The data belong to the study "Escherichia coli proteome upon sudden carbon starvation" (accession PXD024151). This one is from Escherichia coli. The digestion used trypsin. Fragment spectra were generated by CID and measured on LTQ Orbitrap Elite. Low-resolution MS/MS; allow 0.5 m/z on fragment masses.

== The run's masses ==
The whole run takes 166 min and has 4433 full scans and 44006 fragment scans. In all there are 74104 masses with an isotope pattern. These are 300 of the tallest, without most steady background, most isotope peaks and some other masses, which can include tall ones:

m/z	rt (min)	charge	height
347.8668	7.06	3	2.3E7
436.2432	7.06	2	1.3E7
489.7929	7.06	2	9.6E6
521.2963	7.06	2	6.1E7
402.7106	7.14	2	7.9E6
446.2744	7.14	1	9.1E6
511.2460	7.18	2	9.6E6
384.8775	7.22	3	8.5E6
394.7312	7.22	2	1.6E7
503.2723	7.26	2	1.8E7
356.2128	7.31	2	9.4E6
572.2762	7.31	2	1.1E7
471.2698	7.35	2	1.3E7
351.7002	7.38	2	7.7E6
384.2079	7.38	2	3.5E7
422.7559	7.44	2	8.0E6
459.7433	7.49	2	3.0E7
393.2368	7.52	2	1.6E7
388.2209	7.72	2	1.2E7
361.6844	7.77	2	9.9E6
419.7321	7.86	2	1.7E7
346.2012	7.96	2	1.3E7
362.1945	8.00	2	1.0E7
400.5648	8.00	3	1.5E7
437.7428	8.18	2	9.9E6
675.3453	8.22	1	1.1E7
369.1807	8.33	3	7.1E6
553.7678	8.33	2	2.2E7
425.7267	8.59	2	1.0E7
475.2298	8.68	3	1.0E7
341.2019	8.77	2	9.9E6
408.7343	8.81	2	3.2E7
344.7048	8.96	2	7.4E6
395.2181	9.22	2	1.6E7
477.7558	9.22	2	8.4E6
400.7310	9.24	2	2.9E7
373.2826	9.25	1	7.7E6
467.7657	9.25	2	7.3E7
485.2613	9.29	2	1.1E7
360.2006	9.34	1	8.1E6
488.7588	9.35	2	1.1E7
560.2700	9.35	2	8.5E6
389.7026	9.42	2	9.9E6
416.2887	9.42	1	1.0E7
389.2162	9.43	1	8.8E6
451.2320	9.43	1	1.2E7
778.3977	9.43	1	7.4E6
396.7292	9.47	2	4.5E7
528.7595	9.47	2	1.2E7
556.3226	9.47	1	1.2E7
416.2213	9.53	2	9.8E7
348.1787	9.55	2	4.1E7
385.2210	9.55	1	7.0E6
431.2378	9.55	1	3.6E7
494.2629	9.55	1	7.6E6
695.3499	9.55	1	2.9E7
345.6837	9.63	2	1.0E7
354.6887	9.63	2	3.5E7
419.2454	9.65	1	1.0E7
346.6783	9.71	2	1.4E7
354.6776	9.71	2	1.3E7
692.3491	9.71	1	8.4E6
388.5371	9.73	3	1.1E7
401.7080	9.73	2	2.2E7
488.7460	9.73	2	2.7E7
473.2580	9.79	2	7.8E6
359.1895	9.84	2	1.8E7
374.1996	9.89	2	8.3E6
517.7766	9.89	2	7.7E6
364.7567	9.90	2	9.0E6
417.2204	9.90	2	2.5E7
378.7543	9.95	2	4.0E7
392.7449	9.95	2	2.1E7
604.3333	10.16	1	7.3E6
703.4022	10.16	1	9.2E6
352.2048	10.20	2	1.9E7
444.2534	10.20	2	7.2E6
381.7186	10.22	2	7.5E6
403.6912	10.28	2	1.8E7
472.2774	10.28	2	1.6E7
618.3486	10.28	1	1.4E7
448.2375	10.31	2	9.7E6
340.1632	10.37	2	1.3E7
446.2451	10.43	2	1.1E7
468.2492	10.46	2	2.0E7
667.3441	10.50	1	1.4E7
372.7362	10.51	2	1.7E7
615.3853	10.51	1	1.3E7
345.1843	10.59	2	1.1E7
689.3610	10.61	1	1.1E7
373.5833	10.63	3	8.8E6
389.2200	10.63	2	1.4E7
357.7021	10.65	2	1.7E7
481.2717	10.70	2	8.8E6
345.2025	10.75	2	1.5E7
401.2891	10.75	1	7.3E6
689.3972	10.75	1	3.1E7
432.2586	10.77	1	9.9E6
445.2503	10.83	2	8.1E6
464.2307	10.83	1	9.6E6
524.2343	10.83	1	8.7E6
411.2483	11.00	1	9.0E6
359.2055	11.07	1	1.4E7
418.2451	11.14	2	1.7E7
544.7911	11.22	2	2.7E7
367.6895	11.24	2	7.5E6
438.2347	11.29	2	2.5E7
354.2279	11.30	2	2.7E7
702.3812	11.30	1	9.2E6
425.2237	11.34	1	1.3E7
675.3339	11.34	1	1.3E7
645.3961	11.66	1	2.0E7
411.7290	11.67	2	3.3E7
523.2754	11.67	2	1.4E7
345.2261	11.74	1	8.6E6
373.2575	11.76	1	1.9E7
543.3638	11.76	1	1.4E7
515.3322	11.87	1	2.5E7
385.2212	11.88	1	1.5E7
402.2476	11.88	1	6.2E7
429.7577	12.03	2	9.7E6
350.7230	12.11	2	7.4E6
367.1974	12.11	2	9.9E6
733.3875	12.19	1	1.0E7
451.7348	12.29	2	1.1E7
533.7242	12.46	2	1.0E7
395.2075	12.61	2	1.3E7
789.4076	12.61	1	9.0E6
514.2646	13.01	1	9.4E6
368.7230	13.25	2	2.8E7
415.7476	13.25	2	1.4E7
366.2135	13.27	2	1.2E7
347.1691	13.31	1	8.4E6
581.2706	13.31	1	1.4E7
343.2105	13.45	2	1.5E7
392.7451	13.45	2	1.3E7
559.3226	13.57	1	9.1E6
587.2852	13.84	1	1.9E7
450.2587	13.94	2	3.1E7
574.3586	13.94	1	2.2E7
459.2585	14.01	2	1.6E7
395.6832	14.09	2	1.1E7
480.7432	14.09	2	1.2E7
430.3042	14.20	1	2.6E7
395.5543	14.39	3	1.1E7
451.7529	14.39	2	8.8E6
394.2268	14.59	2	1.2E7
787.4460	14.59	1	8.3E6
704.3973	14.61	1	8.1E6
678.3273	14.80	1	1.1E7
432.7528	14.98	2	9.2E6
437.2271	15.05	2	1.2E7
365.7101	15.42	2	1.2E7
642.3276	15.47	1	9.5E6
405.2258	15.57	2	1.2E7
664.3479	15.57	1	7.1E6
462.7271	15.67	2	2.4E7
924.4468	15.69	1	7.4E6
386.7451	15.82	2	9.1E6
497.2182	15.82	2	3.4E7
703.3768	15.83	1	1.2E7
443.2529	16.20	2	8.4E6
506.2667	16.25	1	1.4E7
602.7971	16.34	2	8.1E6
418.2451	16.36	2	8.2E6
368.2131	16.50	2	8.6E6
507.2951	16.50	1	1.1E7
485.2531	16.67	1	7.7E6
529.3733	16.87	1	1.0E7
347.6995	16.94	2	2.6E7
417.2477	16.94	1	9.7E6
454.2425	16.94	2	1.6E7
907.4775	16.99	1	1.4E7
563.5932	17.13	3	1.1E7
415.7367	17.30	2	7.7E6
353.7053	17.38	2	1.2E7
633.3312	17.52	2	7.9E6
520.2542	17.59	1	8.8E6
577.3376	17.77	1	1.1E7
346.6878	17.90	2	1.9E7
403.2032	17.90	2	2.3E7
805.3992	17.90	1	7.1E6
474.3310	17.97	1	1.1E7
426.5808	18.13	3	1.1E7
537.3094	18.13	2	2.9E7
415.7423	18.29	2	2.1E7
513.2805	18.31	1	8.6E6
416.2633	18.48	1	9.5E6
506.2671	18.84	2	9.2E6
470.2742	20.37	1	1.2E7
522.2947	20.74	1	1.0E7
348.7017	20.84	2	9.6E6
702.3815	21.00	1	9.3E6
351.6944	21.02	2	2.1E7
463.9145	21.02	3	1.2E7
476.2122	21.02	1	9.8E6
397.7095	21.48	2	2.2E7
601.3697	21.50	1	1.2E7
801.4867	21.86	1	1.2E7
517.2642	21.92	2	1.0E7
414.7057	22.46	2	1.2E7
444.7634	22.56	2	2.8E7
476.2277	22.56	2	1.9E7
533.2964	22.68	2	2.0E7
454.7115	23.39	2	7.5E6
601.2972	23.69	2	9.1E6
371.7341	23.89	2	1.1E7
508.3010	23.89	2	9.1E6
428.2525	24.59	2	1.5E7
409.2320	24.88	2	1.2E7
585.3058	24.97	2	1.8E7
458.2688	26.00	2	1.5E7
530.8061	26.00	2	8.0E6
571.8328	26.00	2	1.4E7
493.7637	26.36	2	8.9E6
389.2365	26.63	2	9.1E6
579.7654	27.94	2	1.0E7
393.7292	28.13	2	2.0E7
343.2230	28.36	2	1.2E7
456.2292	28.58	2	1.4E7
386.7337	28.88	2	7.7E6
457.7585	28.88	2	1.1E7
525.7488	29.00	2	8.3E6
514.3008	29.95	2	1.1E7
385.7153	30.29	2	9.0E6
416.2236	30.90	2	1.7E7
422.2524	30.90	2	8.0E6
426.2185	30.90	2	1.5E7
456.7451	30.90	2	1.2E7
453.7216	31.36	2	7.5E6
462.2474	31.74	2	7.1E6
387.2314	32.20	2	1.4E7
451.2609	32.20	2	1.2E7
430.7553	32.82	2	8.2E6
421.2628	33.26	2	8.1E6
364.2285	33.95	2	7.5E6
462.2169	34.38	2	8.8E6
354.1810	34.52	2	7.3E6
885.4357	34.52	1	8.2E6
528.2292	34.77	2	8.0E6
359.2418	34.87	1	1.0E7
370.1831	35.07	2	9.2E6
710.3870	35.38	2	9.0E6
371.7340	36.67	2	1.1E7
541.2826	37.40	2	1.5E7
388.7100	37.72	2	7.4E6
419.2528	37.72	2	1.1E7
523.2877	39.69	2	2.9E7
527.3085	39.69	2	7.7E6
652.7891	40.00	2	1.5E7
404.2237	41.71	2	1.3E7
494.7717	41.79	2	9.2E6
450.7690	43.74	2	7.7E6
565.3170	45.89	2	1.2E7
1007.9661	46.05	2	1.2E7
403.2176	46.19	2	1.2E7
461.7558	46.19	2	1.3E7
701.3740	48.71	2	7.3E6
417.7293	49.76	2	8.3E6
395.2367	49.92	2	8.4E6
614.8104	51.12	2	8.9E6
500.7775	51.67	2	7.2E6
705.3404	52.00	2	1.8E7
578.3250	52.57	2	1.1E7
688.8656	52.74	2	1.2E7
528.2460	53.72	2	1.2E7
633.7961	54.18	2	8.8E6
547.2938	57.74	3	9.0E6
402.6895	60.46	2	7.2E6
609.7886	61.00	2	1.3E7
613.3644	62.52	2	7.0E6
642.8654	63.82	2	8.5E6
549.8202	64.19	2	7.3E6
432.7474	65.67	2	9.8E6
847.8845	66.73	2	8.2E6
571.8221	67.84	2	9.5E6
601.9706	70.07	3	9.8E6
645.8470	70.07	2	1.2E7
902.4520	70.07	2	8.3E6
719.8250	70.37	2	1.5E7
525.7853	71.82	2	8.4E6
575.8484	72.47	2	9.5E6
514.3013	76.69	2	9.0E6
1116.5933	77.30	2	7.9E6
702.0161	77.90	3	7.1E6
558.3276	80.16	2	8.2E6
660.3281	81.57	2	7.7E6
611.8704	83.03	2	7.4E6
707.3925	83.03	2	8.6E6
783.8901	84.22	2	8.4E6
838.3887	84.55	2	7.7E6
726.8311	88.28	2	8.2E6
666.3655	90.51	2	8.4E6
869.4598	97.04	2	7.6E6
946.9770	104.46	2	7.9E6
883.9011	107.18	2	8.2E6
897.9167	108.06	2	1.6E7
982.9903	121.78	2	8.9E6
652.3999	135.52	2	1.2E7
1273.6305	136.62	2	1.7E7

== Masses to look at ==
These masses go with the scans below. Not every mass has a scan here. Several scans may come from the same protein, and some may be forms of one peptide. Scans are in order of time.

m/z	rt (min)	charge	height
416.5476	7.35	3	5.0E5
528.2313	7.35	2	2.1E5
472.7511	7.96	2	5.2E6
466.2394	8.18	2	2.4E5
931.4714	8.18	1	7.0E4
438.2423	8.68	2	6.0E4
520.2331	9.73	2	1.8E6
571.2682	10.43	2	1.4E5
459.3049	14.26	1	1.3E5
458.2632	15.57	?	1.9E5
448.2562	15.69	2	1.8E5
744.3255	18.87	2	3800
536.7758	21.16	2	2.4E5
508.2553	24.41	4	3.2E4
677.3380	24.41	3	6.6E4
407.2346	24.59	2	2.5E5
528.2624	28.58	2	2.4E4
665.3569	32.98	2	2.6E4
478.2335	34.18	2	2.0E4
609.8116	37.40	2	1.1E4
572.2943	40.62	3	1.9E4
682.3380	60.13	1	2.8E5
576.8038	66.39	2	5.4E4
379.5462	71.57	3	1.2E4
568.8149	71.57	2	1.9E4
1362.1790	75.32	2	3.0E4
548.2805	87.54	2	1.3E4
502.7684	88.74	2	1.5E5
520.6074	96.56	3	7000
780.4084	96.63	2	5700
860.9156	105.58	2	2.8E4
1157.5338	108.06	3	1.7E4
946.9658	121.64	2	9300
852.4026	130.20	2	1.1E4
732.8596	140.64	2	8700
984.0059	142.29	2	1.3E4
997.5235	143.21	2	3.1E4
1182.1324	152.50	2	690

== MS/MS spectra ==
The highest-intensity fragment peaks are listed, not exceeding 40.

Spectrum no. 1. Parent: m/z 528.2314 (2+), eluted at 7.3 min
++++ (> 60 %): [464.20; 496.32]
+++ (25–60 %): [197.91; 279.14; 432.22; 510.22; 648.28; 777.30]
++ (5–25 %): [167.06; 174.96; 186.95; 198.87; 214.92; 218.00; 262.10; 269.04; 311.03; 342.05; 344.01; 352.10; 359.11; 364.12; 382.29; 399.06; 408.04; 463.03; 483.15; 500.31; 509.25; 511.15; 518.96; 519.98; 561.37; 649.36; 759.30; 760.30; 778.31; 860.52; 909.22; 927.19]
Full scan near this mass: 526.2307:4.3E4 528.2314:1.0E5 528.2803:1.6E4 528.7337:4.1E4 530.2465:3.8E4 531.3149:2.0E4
Leading candidate: MM(ox)ESEREK
Probability correct: 0.85
Close rivals: M(ox)MESEREK - 0.10
Protein: Chaperone protein ClpB (clpB, P63285)
What each peak is, assuming the first:
777.30	y6
648.28	y5
432.22	y3
279.14	b2
778.31	y6 13C
408.04	b3
649.36	y5 13C
759.30	y6-H2O
909.22	b7
561.37	y4

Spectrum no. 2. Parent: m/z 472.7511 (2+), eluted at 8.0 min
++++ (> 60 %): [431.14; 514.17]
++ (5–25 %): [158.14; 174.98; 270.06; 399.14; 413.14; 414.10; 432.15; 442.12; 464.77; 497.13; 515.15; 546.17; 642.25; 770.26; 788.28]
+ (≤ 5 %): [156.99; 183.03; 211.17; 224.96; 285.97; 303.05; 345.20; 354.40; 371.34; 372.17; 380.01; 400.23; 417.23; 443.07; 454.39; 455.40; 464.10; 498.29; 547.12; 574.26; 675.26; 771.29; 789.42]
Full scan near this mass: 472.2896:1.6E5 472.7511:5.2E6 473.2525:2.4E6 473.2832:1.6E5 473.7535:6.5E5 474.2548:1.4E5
Leading candidate: RLEDQQR
Probability correct: 0.99
Protein: Inner membrane lipoprotein DcrB (dcrB, P0AEE1)
What each peak is:
431.14	y3
514.17	b4
515.15	b4 13C
174.98	y1
432.15	y3 13C
497.13	b4-NH3
399.14	b3
413.14	y3-H2O
788.28	y6
270.06	b2
546.17	y4
770.26	b6
642.25	b5
400.23	b3 13C
303.05	y2
675.26	y5
156.99	y1-H2O
285.97	y2-NH3
498.29	b4-NH3 13C
789.42	y6 13C
547.12	y4 13C

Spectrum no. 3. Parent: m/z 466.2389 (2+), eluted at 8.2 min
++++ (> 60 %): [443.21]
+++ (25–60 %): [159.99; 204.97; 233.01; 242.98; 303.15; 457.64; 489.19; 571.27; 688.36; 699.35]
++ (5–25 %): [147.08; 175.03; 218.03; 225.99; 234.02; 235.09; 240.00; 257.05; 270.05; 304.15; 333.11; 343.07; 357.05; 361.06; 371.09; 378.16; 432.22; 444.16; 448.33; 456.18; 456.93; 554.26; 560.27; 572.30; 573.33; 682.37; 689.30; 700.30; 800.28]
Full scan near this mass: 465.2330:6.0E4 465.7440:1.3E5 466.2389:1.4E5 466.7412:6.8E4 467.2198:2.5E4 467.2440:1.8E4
Leading candidate: MTQQPQAK
Probability correct: 0.99
Protein: Aminopeptidase N (pepN, P04825)
What each peak is:
443.21	y4
699.35	y6
233.01	b2
571.27	y5
489.19	b4
204.97	a2
343.07	b3-H2O
333.11	a3
800.28	y7
572.30	y5 13C
700.30	y6 13C
444.16	y4 13C
361.06	b3
554.26	y5-NH3
147.08	y1
218.03	y2

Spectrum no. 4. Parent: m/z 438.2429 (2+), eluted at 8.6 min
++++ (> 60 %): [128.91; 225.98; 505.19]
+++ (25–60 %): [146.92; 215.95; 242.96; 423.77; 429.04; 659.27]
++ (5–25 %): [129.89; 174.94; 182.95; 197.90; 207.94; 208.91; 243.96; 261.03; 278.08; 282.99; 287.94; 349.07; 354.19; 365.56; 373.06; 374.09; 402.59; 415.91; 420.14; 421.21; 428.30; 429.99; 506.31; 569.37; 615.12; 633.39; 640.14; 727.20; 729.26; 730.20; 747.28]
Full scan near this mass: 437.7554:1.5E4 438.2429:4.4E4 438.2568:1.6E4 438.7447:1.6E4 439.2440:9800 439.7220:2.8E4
Leading candidate: AGNKPFNK
Probability correct: 0.99
Protein: Replicative DNA helicase DnaB (dnaB, P0ACB0)
What each peak is:
505.19	y4
128.91	b2
225.98	b3-NH3
146.92	y1
242.96	b3
429.04	p-H2O^2
402.59	y7^2
729.26	b7
506.31	y4 13C
261.03	y2
615.12	b6
747.28	y6
633.39	y5

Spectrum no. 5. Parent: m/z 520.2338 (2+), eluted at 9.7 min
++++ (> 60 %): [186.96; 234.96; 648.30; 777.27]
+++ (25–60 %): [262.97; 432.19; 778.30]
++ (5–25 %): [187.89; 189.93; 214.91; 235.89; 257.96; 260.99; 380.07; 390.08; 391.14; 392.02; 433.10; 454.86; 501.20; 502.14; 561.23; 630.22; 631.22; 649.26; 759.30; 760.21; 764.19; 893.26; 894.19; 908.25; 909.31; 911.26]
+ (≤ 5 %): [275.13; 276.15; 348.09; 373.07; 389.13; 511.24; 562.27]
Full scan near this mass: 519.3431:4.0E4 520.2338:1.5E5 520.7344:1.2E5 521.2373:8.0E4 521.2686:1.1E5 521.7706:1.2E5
Relative to scan 1, the neutral mass is about 16.00 Da lighter. Shared peaks include scan 1's y3, y4, y5 and y6. Shifted by that mass: scan 1's b2 to 262.97, b3 to 392.02, b7 to 893.26.
Leading candidate: MMESEREK
Probability correct: 0.99
Protein: Chaperone protein ClpB (clpB, P63285)
What each peak is:
777.27	y6
234.96	a2
648.30	y5
262.97	b2
778.30	y6 13C
432.19	y3
649.26	y5 13C
392.02	b3
759.30	y6-H2O
908.25	y7
454.86	y7^2
561.23	y4
893.26	b7
630.22	y5-H2O
909.31	y7 13C
433.10	y3 13C
894.19	b7 13C
257.96	y2-H2O
380.07	y6-H2O^2
764.19	b6
562.27	y4 13C
389.13	y6^2
511.24	p-H2O^2

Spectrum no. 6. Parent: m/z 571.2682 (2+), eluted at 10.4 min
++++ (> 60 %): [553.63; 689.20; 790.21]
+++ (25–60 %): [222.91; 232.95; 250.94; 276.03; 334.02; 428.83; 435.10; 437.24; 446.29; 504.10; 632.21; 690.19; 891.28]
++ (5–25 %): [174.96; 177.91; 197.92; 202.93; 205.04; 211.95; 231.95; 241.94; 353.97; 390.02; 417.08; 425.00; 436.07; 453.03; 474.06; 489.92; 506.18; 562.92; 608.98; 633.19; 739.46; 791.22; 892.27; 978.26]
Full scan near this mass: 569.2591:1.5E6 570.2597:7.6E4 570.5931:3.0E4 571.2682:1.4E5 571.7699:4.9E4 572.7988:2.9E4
Leading candidate: YSTTGQNNTR
Probability correct: 0.99
Protein: Putative lipoprotein AcfD homolog (yghJ, P0CK95)
What each peak is:
689.20	y6
790.21	y7
435.10	b4-H2O
334.02	b3-H2O
504.10	y4
891.28	y8
690.19	y6 13C
250.94	b2
222.91	a2
632.21	y5
446.29	y8^2
276.03	y2
232.95	b2-H2O
791.22	y7 13C
453.03	b4
390.02	y3
436.07	b4-H2O 13C
174.96	y1
892.27	y8 13C
633.19	y5 13C
425.00	a4
978.26	y9

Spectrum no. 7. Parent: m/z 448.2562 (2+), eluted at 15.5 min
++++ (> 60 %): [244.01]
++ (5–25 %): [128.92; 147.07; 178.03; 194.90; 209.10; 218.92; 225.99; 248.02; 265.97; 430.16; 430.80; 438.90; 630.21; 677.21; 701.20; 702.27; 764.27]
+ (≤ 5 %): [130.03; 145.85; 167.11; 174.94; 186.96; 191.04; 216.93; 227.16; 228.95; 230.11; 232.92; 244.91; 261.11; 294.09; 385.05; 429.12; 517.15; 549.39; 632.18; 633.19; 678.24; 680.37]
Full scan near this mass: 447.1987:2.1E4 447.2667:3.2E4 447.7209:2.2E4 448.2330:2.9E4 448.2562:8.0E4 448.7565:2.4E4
Leading candidate: GHALEAVAK
Probability correct: 0.99
Protein: Pyridoxal phosphate phosphatase YigL (yigL, Q8X8L6)
What each peak is:
194.90	b2
701.20	y7
248.02	b3-H2O
438.90	p-H2O^2
147.07	y1
265.97	b3
128.92	y1-H2O
702.27	y7 13C
630.21	y6
678.24	b7
517.15	y5

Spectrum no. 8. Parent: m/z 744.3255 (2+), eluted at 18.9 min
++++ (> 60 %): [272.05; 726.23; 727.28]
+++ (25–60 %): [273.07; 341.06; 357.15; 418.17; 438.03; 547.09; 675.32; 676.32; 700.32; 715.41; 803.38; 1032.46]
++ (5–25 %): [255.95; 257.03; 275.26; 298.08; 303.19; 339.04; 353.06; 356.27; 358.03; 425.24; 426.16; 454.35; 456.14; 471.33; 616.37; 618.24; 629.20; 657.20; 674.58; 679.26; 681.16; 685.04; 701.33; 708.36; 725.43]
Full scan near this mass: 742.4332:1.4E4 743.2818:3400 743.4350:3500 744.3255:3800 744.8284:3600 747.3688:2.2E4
Leading candidate: (+26)-GGESVNDQGAEDQR
Probability correct: 0.85
Close rivals: none of these - 0.15
Protein: Chaperone protein ClpB (clpB, P63285)
What each peak is:
675.32	y6
1032.46	y9
418.17	y3
547.09	y4
357.15	b4
676.32	y6 13C
803.38	y7
303.19	y2
674.58	y12^2
618.24	y5
456.14	b5

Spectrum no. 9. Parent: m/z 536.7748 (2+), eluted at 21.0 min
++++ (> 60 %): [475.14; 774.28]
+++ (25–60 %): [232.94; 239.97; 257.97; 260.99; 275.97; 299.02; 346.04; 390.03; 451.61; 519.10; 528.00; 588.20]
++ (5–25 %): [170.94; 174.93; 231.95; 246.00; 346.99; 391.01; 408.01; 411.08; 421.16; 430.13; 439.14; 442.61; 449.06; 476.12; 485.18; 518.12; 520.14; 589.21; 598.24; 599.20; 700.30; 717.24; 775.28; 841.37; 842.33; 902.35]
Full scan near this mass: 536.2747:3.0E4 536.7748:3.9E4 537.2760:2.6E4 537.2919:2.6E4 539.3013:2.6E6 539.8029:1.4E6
Leading candidate: VAQGELENGR
Probability correct: 0.99
Protein: Aminopeptidase N (pepN, P04825)
What each peak is:
774.28	y7
475.14	y4
588.20	y5
346.04	y3
299.02	b3
451.61	y8^2
528.00	p-H2O^2
717.24	y6
775.28	y7 13C
174.93	y1
485.18	b5
170.94	b2
231.95	y2
902.35	y8
598.24	b6
841.37	b8
589.21	y5 13C
476.12	y4 13C

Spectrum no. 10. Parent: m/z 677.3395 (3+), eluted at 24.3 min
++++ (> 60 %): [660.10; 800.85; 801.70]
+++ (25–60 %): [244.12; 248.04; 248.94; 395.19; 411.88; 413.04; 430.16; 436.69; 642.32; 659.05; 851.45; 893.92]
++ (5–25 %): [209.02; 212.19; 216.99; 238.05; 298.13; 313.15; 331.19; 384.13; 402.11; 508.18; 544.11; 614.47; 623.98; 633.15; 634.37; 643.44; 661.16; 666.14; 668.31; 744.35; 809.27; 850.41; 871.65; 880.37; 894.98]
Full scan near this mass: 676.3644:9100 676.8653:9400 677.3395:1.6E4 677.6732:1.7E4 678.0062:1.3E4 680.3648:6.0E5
Leading candidate: GGESVNDQGAEDQRQALKK
Probability correct: 0.90
Protein: Chaperone protein ClpB (clpB, P63285)
What each peak is:
800.85	y14^2
659.05	b7
893.92	y16^2
430.16	b5
244.12	b3
402.11	a5
744.35	y13^2
544.11	b6
850.41	y15^2
331.19	b4
871.65	y7

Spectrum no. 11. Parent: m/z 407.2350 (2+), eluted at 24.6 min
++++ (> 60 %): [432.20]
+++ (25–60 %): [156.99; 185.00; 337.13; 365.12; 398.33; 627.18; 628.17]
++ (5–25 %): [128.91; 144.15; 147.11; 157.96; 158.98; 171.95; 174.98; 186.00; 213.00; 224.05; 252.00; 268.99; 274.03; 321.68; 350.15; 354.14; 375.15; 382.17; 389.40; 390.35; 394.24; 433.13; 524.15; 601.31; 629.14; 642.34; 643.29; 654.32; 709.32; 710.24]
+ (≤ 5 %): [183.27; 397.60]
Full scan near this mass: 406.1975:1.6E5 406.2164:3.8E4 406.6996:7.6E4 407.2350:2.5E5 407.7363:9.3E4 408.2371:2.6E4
Leading candidate: NGPIGTVR
Probability correct: 0.99
Protein: Replicative DNA helicase DnaB (dnaB, P0ACB0)
What each peak is:
432.20	y4
156.99	y1-H2O
398.33	p-H2O^2
365.12	b4-NH3
171.95	b2
252.00	b3-NH3
321.68	y6^2
642.34	y6
174.98	y1
382.17	b4
433.13	y4 13C
375.15	y3
354.14	a4
274.03	y2
144.15	a2
268.99	b3
350.15	y7^2
643.29	y6 13C

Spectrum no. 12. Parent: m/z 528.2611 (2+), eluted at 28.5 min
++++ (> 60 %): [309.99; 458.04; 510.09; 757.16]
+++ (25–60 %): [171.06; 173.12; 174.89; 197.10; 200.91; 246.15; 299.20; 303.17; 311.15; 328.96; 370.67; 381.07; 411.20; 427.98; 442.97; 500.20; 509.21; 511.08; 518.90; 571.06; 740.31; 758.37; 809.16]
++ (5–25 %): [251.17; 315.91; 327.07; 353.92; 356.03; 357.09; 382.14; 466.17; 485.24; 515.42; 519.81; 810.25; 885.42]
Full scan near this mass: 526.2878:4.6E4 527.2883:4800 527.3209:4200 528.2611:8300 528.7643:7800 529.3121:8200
Relative to scan 9, this peptide measures about 17.03 Da lighter. The peaks in common include scan 9's b2, b3, b5 and y1. Shifted by that mass: that scan's y3 to 328.96, y4 to 458.04, y5 to 571.06, y7 to 757.16, y8 to 885.42.
Leading candidate: VAQGELEN(-nh3)GR
Probability correct: 0.70
Close rivals: none of these - 0.30
Protein: Aminopeptidase N (pepN, P04825), if the peptide is right
What each peak is:
757.16	y7
458.04	y4
518.90	p-H2O^2
571.06	y5
328.96	y3
174.89	y1
299.20	b3
442.97	y8^2
171.06	b2
356.03	b4
885.42	y8
485.24	b5

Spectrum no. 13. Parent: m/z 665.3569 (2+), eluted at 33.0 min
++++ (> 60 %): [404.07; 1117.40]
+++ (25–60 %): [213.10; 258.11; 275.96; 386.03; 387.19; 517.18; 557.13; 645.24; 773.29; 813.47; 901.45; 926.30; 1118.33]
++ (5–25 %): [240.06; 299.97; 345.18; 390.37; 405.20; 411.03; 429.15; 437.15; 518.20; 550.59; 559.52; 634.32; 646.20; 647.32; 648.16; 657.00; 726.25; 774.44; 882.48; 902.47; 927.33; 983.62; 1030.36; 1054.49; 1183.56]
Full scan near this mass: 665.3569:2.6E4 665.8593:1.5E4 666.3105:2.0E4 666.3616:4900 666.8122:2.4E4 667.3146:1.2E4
Leading candidate: VISEQQQIQEK
Probability correct: 0.99
Protein: Probable iron export permease protein FetB (fetB, P77307)
What each peak is:
1117.40	y9
404.07	y3
1118.33	y9 13C
517.18	y4
387.19	y6^2
926.30	b8
773.29	y6
645.24	y5
901.45	y7
275.96	y2
813.47	b7
213.10	b2
386.03	y3-H2O
258.11	y2-H2O
557.13	b5
902.47	y7 13C
299.97	b3
1030.36	y8
1054.49	b9
774.44	y6 13C
405.20	y3 13C
411.03	b4-H2O
429.15	b4
1183.56	b10
927.33	b8 13C
518.20	y4 13C

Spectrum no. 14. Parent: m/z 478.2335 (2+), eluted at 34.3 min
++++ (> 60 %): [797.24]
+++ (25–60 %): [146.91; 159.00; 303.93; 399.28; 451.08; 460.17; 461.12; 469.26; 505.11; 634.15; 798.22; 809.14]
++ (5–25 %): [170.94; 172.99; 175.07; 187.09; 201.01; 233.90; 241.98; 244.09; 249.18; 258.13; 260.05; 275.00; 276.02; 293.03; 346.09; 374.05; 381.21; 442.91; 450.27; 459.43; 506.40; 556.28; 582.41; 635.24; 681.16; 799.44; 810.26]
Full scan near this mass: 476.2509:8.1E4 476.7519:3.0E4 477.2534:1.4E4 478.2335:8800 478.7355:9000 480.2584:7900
Leading candidate: ASYEMVQK
Probability correct: 0.99
Protein: Sulfur carrier protein FdhD (fdhD, Q8X8B5)
What each peak is:
797.24	y6
469.26	p-H2O^2
159.00	b2
303.93	b3-H2O
634.15	y5
451.08	b4
399.28	y6^2
146.91	y1
798.22	y6 13C
505.11	y4
809.14	b7
374.05	y3
275.00	y2
681.16	b6
635.24	y5 13C
810.26	b7 13C

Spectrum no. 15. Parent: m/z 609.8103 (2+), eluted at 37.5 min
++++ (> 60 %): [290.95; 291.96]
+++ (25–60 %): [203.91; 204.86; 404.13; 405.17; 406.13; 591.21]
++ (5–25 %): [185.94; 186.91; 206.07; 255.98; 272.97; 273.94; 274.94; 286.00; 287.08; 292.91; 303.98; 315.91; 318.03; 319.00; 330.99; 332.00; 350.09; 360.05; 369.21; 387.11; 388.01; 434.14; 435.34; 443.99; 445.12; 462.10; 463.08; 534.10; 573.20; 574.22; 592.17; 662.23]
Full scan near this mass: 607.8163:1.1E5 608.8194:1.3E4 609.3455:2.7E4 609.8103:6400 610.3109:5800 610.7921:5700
Leading candidate: WEQIKTEER
Probability correct: 0.90
Protein: Nucleoside triphosphate pyrophosphohydrolase (mazG, P0AEY4)
What each peak is:
303.98	y2
534.10	y4
443.99	b3
287.08	y2-NH3
662.23	y5

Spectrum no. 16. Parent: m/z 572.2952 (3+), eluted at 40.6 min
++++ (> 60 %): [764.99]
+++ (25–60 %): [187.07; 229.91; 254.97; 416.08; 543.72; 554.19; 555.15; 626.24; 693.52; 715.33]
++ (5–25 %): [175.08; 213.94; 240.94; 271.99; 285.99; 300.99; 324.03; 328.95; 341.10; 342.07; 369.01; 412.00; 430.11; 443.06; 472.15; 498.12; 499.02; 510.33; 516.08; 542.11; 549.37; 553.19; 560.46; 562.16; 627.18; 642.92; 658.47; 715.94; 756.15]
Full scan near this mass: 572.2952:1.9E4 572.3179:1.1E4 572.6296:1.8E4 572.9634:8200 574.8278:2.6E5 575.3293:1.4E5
Leading candidate: SVVNNDPQGYPNRVR
Probability correct: 0.90
Protein: Putative lipoprotein AcfD homolog (yghJ, P0CK95)
What each peak is:
764.99	y13^2
187.07	b2
715.33	y12^2
543.72	y9^2 or y14^3
658.47	y11^2
285.99	b3
430.11	y3
175.08	y1

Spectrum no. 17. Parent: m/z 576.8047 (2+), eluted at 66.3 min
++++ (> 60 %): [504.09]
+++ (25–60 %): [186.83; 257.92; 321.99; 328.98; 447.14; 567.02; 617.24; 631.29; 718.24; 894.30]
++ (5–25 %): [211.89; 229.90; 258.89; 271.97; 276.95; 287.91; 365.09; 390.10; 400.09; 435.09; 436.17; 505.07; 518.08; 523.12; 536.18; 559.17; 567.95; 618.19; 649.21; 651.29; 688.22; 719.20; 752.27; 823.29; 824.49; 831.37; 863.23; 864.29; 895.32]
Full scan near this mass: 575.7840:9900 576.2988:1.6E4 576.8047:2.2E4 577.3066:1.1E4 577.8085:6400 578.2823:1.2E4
Leading candidate: TGYLTLGGSQR
Probability correct: 0.99
Protein: Putative lipoprotein AcfD homolog (yghJ, P0CK95)
What each peak is:
504.09	y5
718.24	y7
321.99	b3
617.24	y6
447.14	y4
631.29	b6-H2O
649.21	b6
536.18	b5
518.08	b5-H2O
831.37	y8
719.20	y7 13C
390.10	y3
435.09	b4
505.07	y5 13C
618.19	y6 13C
688.22	b7-H2O

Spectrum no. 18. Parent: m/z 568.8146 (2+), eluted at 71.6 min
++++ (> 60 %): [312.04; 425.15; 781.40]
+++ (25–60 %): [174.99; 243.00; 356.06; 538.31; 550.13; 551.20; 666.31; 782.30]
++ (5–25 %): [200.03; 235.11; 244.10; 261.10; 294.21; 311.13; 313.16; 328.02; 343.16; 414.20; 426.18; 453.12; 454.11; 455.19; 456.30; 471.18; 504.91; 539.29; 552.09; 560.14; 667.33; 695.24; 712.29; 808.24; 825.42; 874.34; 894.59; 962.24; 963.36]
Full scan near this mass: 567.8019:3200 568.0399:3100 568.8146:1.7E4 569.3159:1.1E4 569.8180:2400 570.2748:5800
Leading candidate: GANIDQLIHR
Probability correct: 0.99
Protein: Putative lipoprotein AcfD homolog (yghJ, P0CK95)
What each peak is:
312.04	y2
781.40	y6
425.15	y3
666.31	y5
174.99	y1
782.30	y6 13C
243.00	b3
538.31	y4
356.06	b4
328.02	a4
667.33	y5 13C
471.18	b5
504.91	y8^2
426.18	y3 13C
712.29	b7
695.24	b7-NH3
454.11	b5-NH3
539.29	y4 13C
825.42	b8
808.24	b8-NH3
453.12	b5-H2O

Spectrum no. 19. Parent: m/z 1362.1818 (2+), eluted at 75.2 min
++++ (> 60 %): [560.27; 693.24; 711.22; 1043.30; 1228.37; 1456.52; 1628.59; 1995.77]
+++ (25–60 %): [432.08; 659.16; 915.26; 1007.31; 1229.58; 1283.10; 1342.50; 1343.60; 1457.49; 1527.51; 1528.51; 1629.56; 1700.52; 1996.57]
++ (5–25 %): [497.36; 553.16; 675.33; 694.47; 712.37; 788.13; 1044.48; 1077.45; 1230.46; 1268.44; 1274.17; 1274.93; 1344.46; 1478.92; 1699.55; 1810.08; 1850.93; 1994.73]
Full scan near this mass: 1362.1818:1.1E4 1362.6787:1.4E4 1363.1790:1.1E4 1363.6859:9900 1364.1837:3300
Leading candidate: ASPVSLGVPSEATANNGQQQQVQEQR
Probability correct: 0.99
Protein: Anti-sigma-E factor RseA (rseA, P0AFX7)
What each peak is:
1456.52	y12
711.22	b8
1228.37	y10
1628.59	y14
560.27	y4
693.24	b8-H2O
1043.30	y8
1995.77	y18-NH3
1283.10	y24^2
1527.51	y13
915.26	y7
1528.51	y13 13C
659.16	y5
1007.31	y18^2
432.08	y3
1996.57	y18-NH3 13C
1629.56	y14 13C
1342.50	y11
1457.49	y12 13C
712.37	b8 13C
1274.17	y24-H2O^2
1077.45	b12-H2O
1699.55	y15
1994.73	y18-H2O
1044.48	y8 13C

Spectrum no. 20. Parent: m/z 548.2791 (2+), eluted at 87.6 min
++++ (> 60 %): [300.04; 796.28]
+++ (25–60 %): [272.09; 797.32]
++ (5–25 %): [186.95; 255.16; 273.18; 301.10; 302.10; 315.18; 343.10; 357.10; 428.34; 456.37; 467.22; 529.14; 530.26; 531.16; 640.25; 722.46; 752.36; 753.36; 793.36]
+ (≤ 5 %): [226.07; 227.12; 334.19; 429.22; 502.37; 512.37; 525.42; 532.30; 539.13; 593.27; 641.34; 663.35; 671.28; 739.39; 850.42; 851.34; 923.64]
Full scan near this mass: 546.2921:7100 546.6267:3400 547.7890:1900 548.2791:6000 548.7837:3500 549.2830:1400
Leading candidate: LWGVDTNYK
Probability correct: 0.98
Protein: Putative lipoprotein AcfD homolog (yghJ, P0CK95)
What each peak is:
796.28	y7
300.04	b2
797.32	y7 13C
272.09	a2
640.25	y5
428.34	a4
456.37	b4
357.10	b3
739.39	y6
641.34	y5 13C

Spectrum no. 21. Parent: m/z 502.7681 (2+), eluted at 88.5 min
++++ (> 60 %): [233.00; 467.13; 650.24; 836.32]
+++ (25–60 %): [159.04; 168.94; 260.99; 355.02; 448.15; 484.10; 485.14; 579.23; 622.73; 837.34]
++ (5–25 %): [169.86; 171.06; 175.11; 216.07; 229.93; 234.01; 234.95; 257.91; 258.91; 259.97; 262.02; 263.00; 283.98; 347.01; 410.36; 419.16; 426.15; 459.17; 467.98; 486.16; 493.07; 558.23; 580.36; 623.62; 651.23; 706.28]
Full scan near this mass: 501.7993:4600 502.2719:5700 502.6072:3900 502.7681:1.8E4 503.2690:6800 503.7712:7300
Leading candidate: APWAMTSLK
Probability correct: 0.99
Protein: Aminopeptidase N (pepN, P04825)
What each peak is:
836.32	y7
650.24	y6
467.13	y8^2
579.23	y5
355.02	b3
837.34	y7 13C
168.94	b2
159.04	imm(W)
448.15	y4
426.15	b4
651.23	y6 13C
580.36	y5 13C
347.01	y3
259.97	y2

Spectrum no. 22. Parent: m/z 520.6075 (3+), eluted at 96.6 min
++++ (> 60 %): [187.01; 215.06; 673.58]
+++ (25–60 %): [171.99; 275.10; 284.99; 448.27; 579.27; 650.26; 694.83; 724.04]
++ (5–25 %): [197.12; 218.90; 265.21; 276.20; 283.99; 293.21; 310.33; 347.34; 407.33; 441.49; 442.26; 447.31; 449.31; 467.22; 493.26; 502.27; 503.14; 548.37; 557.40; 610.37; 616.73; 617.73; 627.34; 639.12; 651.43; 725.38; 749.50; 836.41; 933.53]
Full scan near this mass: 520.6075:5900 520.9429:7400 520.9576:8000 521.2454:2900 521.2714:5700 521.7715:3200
Relative to scan 21, the neutral mass is about 555.28 Da heavier. Recurring here: that scan's y3, y4, y5, y6, y7 and y8^2.
Leading candidate: GNLDRAPWAMTSLK
Probability correct: 0.99
Protein: Aminopeptidase N (pepN, P04825)
What each peak is:
171.99	b2
650.26	y6
579.27	y5
448.27	y4
284.99	b3
694.83	y12^2
651.43	y6 13C
627.34	b6
467.22	y8^2
449.31	y4 13C
347.34	y3
933.53	y8
836.41	y7

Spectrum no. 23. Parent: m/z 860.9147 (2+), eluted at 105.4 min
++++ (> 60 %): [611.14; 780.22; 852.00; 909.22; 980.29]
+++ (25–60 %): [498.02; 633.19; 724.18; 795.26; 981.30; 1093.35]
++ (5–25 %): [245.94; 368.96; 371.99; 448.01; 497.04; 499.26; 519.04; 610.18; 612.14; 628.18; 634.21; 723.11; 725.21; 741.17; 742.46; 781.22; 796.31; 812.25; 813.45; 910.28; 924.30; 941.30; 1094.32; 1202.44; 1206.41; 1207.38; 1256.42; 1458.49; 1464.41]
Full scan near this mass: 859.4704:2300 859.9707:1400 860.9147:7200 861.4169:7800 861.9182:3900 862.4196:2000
Leading candidate: QQEELLAEFNASDAR
Probability correct: 0.99
Protein: Ribosomal RNA small subunit methyltransferase B (rsmB, P36929)
What each peak is:
980.29	y9
909.22	y8
852.00	p-H2O^2
780.22	y7
611.14	b5-NH3
724.18	b6-NH3
633.19	y6
981.30	y9 13C
498.02	b4-NH3
1093.35	y10
795.26	b7-NH3
781.22	y7 13C
910.28	y8 13C
1094.32	y10 13C
448.01	y4
519.04	y5
741.17	b6
812.25	b7
941.30	b8
924.30	b8-NH3
628.18	b5
1256.42	b11-NH3
245.94	y2
612.14	b5-NH3 13C
634.21	y6 13C
723.11	b6-H2O
725.21	b6-NH3 13C
796.31	b7-NH3 13C
1206.41	y11
1207.38	y11 13C
610.18	b5-H2O
368.96	b3-NH3
497.04	b4-H2O
1202.44	b10
1464.41	y13
1458.49	b13-NH3

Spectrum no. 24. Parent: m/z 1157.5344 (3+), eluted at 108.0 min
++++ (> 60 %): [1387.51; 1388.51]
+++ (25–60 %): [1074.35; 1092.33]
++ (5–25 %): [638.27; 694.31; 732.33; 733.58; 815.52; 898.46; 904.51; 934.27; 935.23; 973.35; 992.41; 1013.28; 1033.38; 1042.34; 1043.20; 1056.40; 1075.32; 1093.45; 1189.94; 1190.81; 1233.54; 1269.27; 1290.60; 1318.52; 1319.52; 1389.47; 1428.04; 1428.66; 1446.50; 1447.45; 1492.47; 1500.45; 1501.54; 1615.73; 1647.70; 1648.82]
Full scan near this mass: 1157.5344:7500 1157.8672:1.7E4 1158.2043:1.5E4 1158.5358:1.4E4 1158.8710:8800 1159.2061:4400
Leading candidate: TADAELCETGTPEQPGKQNLPGAEEGDGFFYAK
Probability correct: 0.90
Protein: Ribosomal RNA small subunit methyltransferase B (rsmB, P36929)
What each peak is:
1387.51	y13
1388.51	y13 13C
1092.33	b11
1074.35	b11-H2O
1013.28	y19^2
1033.38	y9
1446.50	b14
1319.52	y25^2
732.33	y6
1075.32	b11-H2O 13C
904.51	y8
1093.45	b11 13C
1189.94	y22^2
1447.45	b14 13C
1269.27	y24^2
934.27	b9
694.31	y13^2
1318.52	b13
1042.34	b20^2
1290.60	y12
973.35	b10-H2O
1233.54	y11
1492.47	y28^2

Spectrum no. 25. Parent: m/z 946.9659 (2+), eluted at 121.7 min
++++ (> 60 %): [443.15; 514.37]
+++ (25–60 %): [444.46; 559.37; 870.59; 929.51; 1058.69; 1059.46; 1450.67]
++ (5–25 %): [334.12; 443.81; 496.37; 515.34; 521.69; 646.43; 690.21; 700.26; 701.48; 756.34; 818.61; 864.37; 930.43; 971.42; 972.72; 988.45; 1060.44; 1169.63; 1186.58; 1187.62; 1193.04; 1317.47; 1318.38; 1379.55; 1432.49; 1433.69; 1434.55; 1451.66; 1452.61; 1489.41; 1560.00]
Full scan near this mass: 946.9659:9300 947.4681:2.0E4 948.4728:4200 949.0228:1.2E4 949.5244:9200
Leading candidate: WFAGNMQSTGLWAPAQK
Probability correct: 0.99
Protein: Putative lipoprotein AcfD homolog (yghJ, P0CK95)
What each peak is:
443.15	y4
514.37	y5
1058.69	y10
870.59	y8
559.37	b5-NH3
1450.67	b13
496.37	y5-H2O
1379.55	b12
1433.69	b13-NH3
1186.58	y11
700.26	y6
1169.63	y11-NH3
1187.62	y11 13C
1434.55	b13-NH3 13C
334.12	b2
690.21	b6-NH3
971.42	y9
515.34	y5 13C
1432.49	b13-H2O
1451.66	b13 13C
1317.47	y12

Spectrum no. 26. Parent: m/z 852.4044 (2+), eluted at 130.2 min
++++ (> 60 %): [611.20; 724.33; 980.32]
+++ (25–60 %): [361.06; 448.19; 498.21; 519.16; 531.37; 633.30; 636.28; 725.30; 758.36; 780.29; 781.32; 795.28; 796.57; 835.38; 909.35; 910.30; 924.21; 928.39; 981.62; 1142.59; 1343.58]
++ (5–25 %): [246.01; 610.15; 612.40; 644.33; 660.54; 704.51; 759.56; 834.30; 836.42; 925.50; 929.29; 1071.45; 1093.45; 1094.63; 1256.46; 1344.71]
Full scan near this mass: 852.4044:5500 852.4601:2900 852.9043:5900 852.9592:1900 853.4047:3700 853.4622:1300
Relative to scan 23, the neutral mass is about 17.02 Da lighter. The peaks in common include that scan's y2, y4, y5, y6, y7, y8, y9 and y10. Shifted by that mass: that scan's b5 to 611.20, b6 to 724.33, b7 to 795.28.
Leading candidate: (pyro)-QQEELLAEFNASDAR
Probability correct: 0.99
Protein: Ribosomal RNA small subunit methyltransferase B (rsmB, P36929)
What each peak is:
611.20	b5
980.32	y9
724.33	b6
795.28	b7
909.35	y8
780.29	y7
633.30	y6
498.21	b4
361.06	y3
519.16	y5
1343.58	b12
910.30	y8 13C
448.19	y4
1344.71	b12 13C
246.01	y2
1256.46	b11
1071.45	b9
612.40	b5 13C
1093.45	y10

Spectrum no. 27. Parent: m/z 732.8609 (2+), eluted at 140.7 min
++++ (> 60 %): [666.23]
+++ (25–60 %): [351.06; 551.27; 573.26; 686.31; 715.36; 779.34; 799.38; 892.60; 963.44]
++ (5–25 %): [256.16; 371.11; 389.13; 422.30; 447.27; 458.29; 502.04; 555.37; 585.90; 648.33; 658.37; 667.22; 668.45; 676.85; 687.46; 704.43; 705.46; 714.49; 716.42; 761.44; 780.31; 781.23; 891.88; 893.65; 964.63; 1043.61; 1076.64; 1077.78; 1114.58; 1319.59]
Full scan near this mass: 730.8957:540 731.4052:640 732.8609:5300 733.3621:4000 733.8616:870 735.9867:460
Leading candidate: DSWLALLDEAGM(ox)K
Probability correct: 0.99
Protein: Ribosomal RNA small subunit methyltransferase B (rsmB, P36929)
What each peak is:
666.23	y6
686.31	b6
892.60	y8
779.34	y7
799.38	b7
351.06	y3
573.26	b5
963.44	y9
551.27	y5
667.22	y6 13C
389.13	b3
687.46	b6 13C
964.63	y9 13C
371.11	b3-H2O
422.30	y4
780.31	y7 13C
1076.64	y10
502.04	b4
893.65	y8 13C
648.33	y6-H2O
1043.61	b9
555.37	b5-H2O
658.37	a6
1077.78	y10 13C
1114.58	b10
761.44	y7-H2O

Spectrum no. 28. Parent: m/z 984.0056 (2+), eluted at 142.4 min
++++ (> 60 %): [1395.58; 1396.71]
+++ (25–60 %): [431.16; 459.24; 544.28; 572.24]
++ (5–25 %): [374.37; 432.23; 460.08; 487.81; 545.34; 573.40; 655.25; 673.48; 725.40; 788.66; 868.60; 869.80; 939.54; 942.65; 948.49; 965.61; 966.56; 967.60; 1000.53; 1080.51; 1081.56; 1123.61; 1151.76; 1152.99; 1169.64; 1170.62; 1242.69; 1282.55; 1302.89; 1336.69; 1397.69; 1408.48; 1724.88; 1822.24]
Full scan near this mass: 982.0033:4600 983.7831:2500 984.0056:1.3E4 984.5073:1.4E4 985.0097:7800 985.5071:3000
Leading candidate: (pyro)-QPLHIPFAIELYDNEGK
Probability correct: 0.90
Protein: Aminopeptidase N (pepN, P04825)
What each peak is:
1395.58	y12
1396.71	y12 13C
459.24	b4
544.28	a5 or y5-H2O
572.24	b5
431.16	a4
967.60	y8
573.40	b5 13C
1151.76	y10
1080.51	y9
1081.56	y9 13C
1000.53	b9
1242.69	b11
725.40	y6
460.08	b4 13C

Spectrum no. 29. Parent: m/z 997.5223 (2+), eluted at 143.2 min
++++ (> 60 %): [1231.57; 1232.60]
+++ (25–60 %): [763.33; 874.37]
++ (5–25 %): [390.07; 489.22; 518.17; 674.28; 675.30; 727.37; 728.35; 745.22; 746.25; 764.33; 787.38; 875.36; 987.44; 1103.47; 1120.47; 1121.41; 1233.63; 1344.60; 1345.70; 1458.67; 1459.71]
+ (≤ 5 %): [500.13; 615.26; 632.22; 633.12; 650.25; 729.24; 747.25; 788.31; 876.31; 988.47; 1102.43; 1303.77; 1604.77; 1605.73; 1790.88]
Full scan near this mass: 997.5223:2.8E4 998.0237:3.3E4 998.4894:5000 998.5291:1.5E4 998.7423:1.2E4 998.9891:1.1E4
Leading candidate: DTATFNLPFISLGQVGEGK
Probability correct: 0.99
Protein: Putative lipoprotein AcfD homolog (yghJ, P0CK95)
What each peak is:
1231.57	y12
1232.60	y12 13C
874.37	y9
763.33	b7
745.22	b7-H2O
875.36	y9 13C
674.28	y7
764.33	b7 13C
390.07	y4
1458.67	y14
1103.47	b10-NH3
1344.60	y13
1120.47	b10
489.22	y5
675.30	y7 13C
787.38	y8
987.44	y10
1459.71	y14 13C
1345.70	y13 13C
518.17	b5-H2O
1121.41	b10 13C
1605.73	y15
1102.43	b10-H2O
650.25	b6
788.31	y8 13C
1604.77	b15
633.12	b6-NH3
632.22	b6-H2O
1790.88	b17

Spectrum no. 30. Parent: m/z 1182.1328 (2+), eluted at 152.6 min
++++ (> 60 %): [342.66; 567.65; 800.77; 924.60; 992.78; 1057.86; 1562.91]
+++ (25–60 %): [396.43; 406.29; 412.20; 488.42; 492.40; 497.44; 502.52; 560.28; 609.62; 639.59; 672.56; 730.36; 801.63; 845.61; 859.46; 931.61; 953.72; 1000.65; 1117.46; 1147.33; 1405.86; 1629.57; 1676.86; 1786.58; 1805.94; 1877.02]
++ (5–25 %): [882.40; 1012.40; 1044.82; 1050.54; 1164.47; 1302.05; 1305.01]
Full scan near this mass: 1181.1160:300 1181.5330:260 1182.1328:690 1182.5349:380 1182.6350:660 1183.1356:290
Leading candidate: VVMMPLEASSLM(ox)GSIAGIAELVK via the M+1 peak
Probability correct: 0.30
Close rivals: VVM(ox)MPLEASSLMGSIAGIAELVK via the M+1 peak - 0.20; VVMM(ox)PLEASSLMGSIAGIAELVK via the M+1 peak - 0.20; none of these - 0.30
Protein: Protein QmcA (qmcA, P0AA55), if the peptide is right
What each peak is, assuming the first:
800.77	y8 or b7
1562.91	y16 or b15
1057.86	y11
488.42	y4
1000.65	y10
672.56	y6

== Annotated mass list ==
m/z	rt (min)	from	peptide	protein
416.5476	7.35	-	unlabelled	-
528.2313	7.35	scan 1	MM(ox)ESEREK (site uncertain)	clpB
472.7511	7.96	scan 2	RLEDQQR	dcrB
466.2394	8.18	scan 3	MTQQPQAK	pepN
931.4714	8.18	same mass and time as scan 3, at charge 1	MTQQPQAK	pepN
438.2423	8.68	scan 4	AGNKPFNK	dnaB
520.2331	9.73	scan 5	MMESEREK	clpB
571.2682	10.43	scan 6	YSTTGQNNTR	yghJ
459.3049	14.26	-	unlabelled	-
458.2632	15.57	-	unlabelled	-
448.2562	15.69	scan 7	GHALEAVAK	yigL
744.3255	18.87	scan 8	(+26)-GGESVNDQGAEDQR	clpB
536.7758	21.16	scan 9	VAQGELENGR	pepN
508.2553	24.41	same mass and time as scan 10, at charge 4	GGESVNDQGAEDQRQALKK	clpB
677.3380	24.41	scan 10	GGESVNDQGAEDQRQALKK	clpB
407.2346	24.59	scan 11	NGPIGTVR	dnaB
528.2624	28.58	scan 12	VAQGELEN(-nh3)GR (uncertain)	pepN, if the peptide is right
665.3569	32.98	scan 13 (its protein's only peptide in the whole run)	VISEQQQIQEK	fetB (rests on one peptide)
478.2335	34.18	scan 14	ASYEMVQK	fdhD
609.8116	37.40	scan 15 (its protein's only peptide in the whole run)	WEQIKTEER	mazG (rests on one peptide)
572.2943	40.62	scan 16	SVVNNDPQGYPNRVR	yghJ
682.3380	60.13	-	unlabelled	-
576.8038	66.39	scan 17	TGYLTLGGSQR	yghJ
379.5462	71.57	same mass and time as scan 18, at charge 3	GANIDQLIHR	yghJ
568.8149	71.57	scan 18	GANIDQLIHR	yghJ
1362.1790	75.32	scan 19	ASPVSLGVPSEATANNGQQQQVQEQR	rseA
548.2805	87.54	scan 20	LWGVDTNYK	yghJ
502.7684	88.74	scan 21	APWAMTSLK	pepN
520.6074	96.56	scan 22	GNLDRAPWAMTSLK	pepN
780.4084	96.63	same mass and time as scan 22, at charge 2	GNLDRAPWAMTSLK	pepN
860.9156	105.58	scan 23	QQEELLAEFNASDAR	rsmB
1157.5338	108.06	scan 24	TADAELCETGTPEQPGKQNLPGAEEGDGFFYAK	rsmB
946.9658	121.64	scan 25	WFAGNMQSTGLWAPAQK	yghJ
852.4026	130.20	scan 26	(pyro)-QQEELLAEFNASDAR	rsmB
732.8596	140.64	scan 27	DSWLALLDEAGM(ox)K	rsmB
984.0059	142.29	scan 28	(pyro)-QPLHIPFAIELYDNEGK	pepN
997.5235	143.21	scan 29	DTATFNLPFISLGQVGEGK	yghJ
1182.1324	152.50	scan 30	VVMMPLEASSLM(ox)GSIAGIAELVK via the M+1 peak (only a guess)	qmcA, if the peptide is right

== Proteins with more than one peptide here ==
- Scans 1, 5, 8 and 10: 3 peptides of Chaperone protein ClpB (clpB, P63285). These scans cover residues 145-163 and 551-558 of its 857 residues.
- Scans 3, 9, 21, 22 and 28: 5 peptides of Aminopeptidase N (pepN, P04825). These scans cover residues 1-8, 162-171, 218-231 and 479-495 of its 870 residues. Scan 12 may belong here too.
- Scans 4 and 11: 2 peptides of Replicative DNA helicase DnaB (dnaB, P0ACB0). These scans cover residues 2-9 and 443-450 of its 471 residues.
- Scans 6, 16, 17, 18, 20, 25 and 29: 7 peptides of Putative lipoprotein AcfD homolog (yghJ, P0CK95). These scans cover residues 91-101, 345-364, 456-464, 542-560, 757-771 and 1078-1094 of its 1520 residues.
- Scans 23, 24, 26 and 27: 3 peptides of Ribosomal RNA small subunit methyltransferase B (rsmB, P36929). These scans cover residues 128-142, 186-198 and 393-425 of its 429 residues.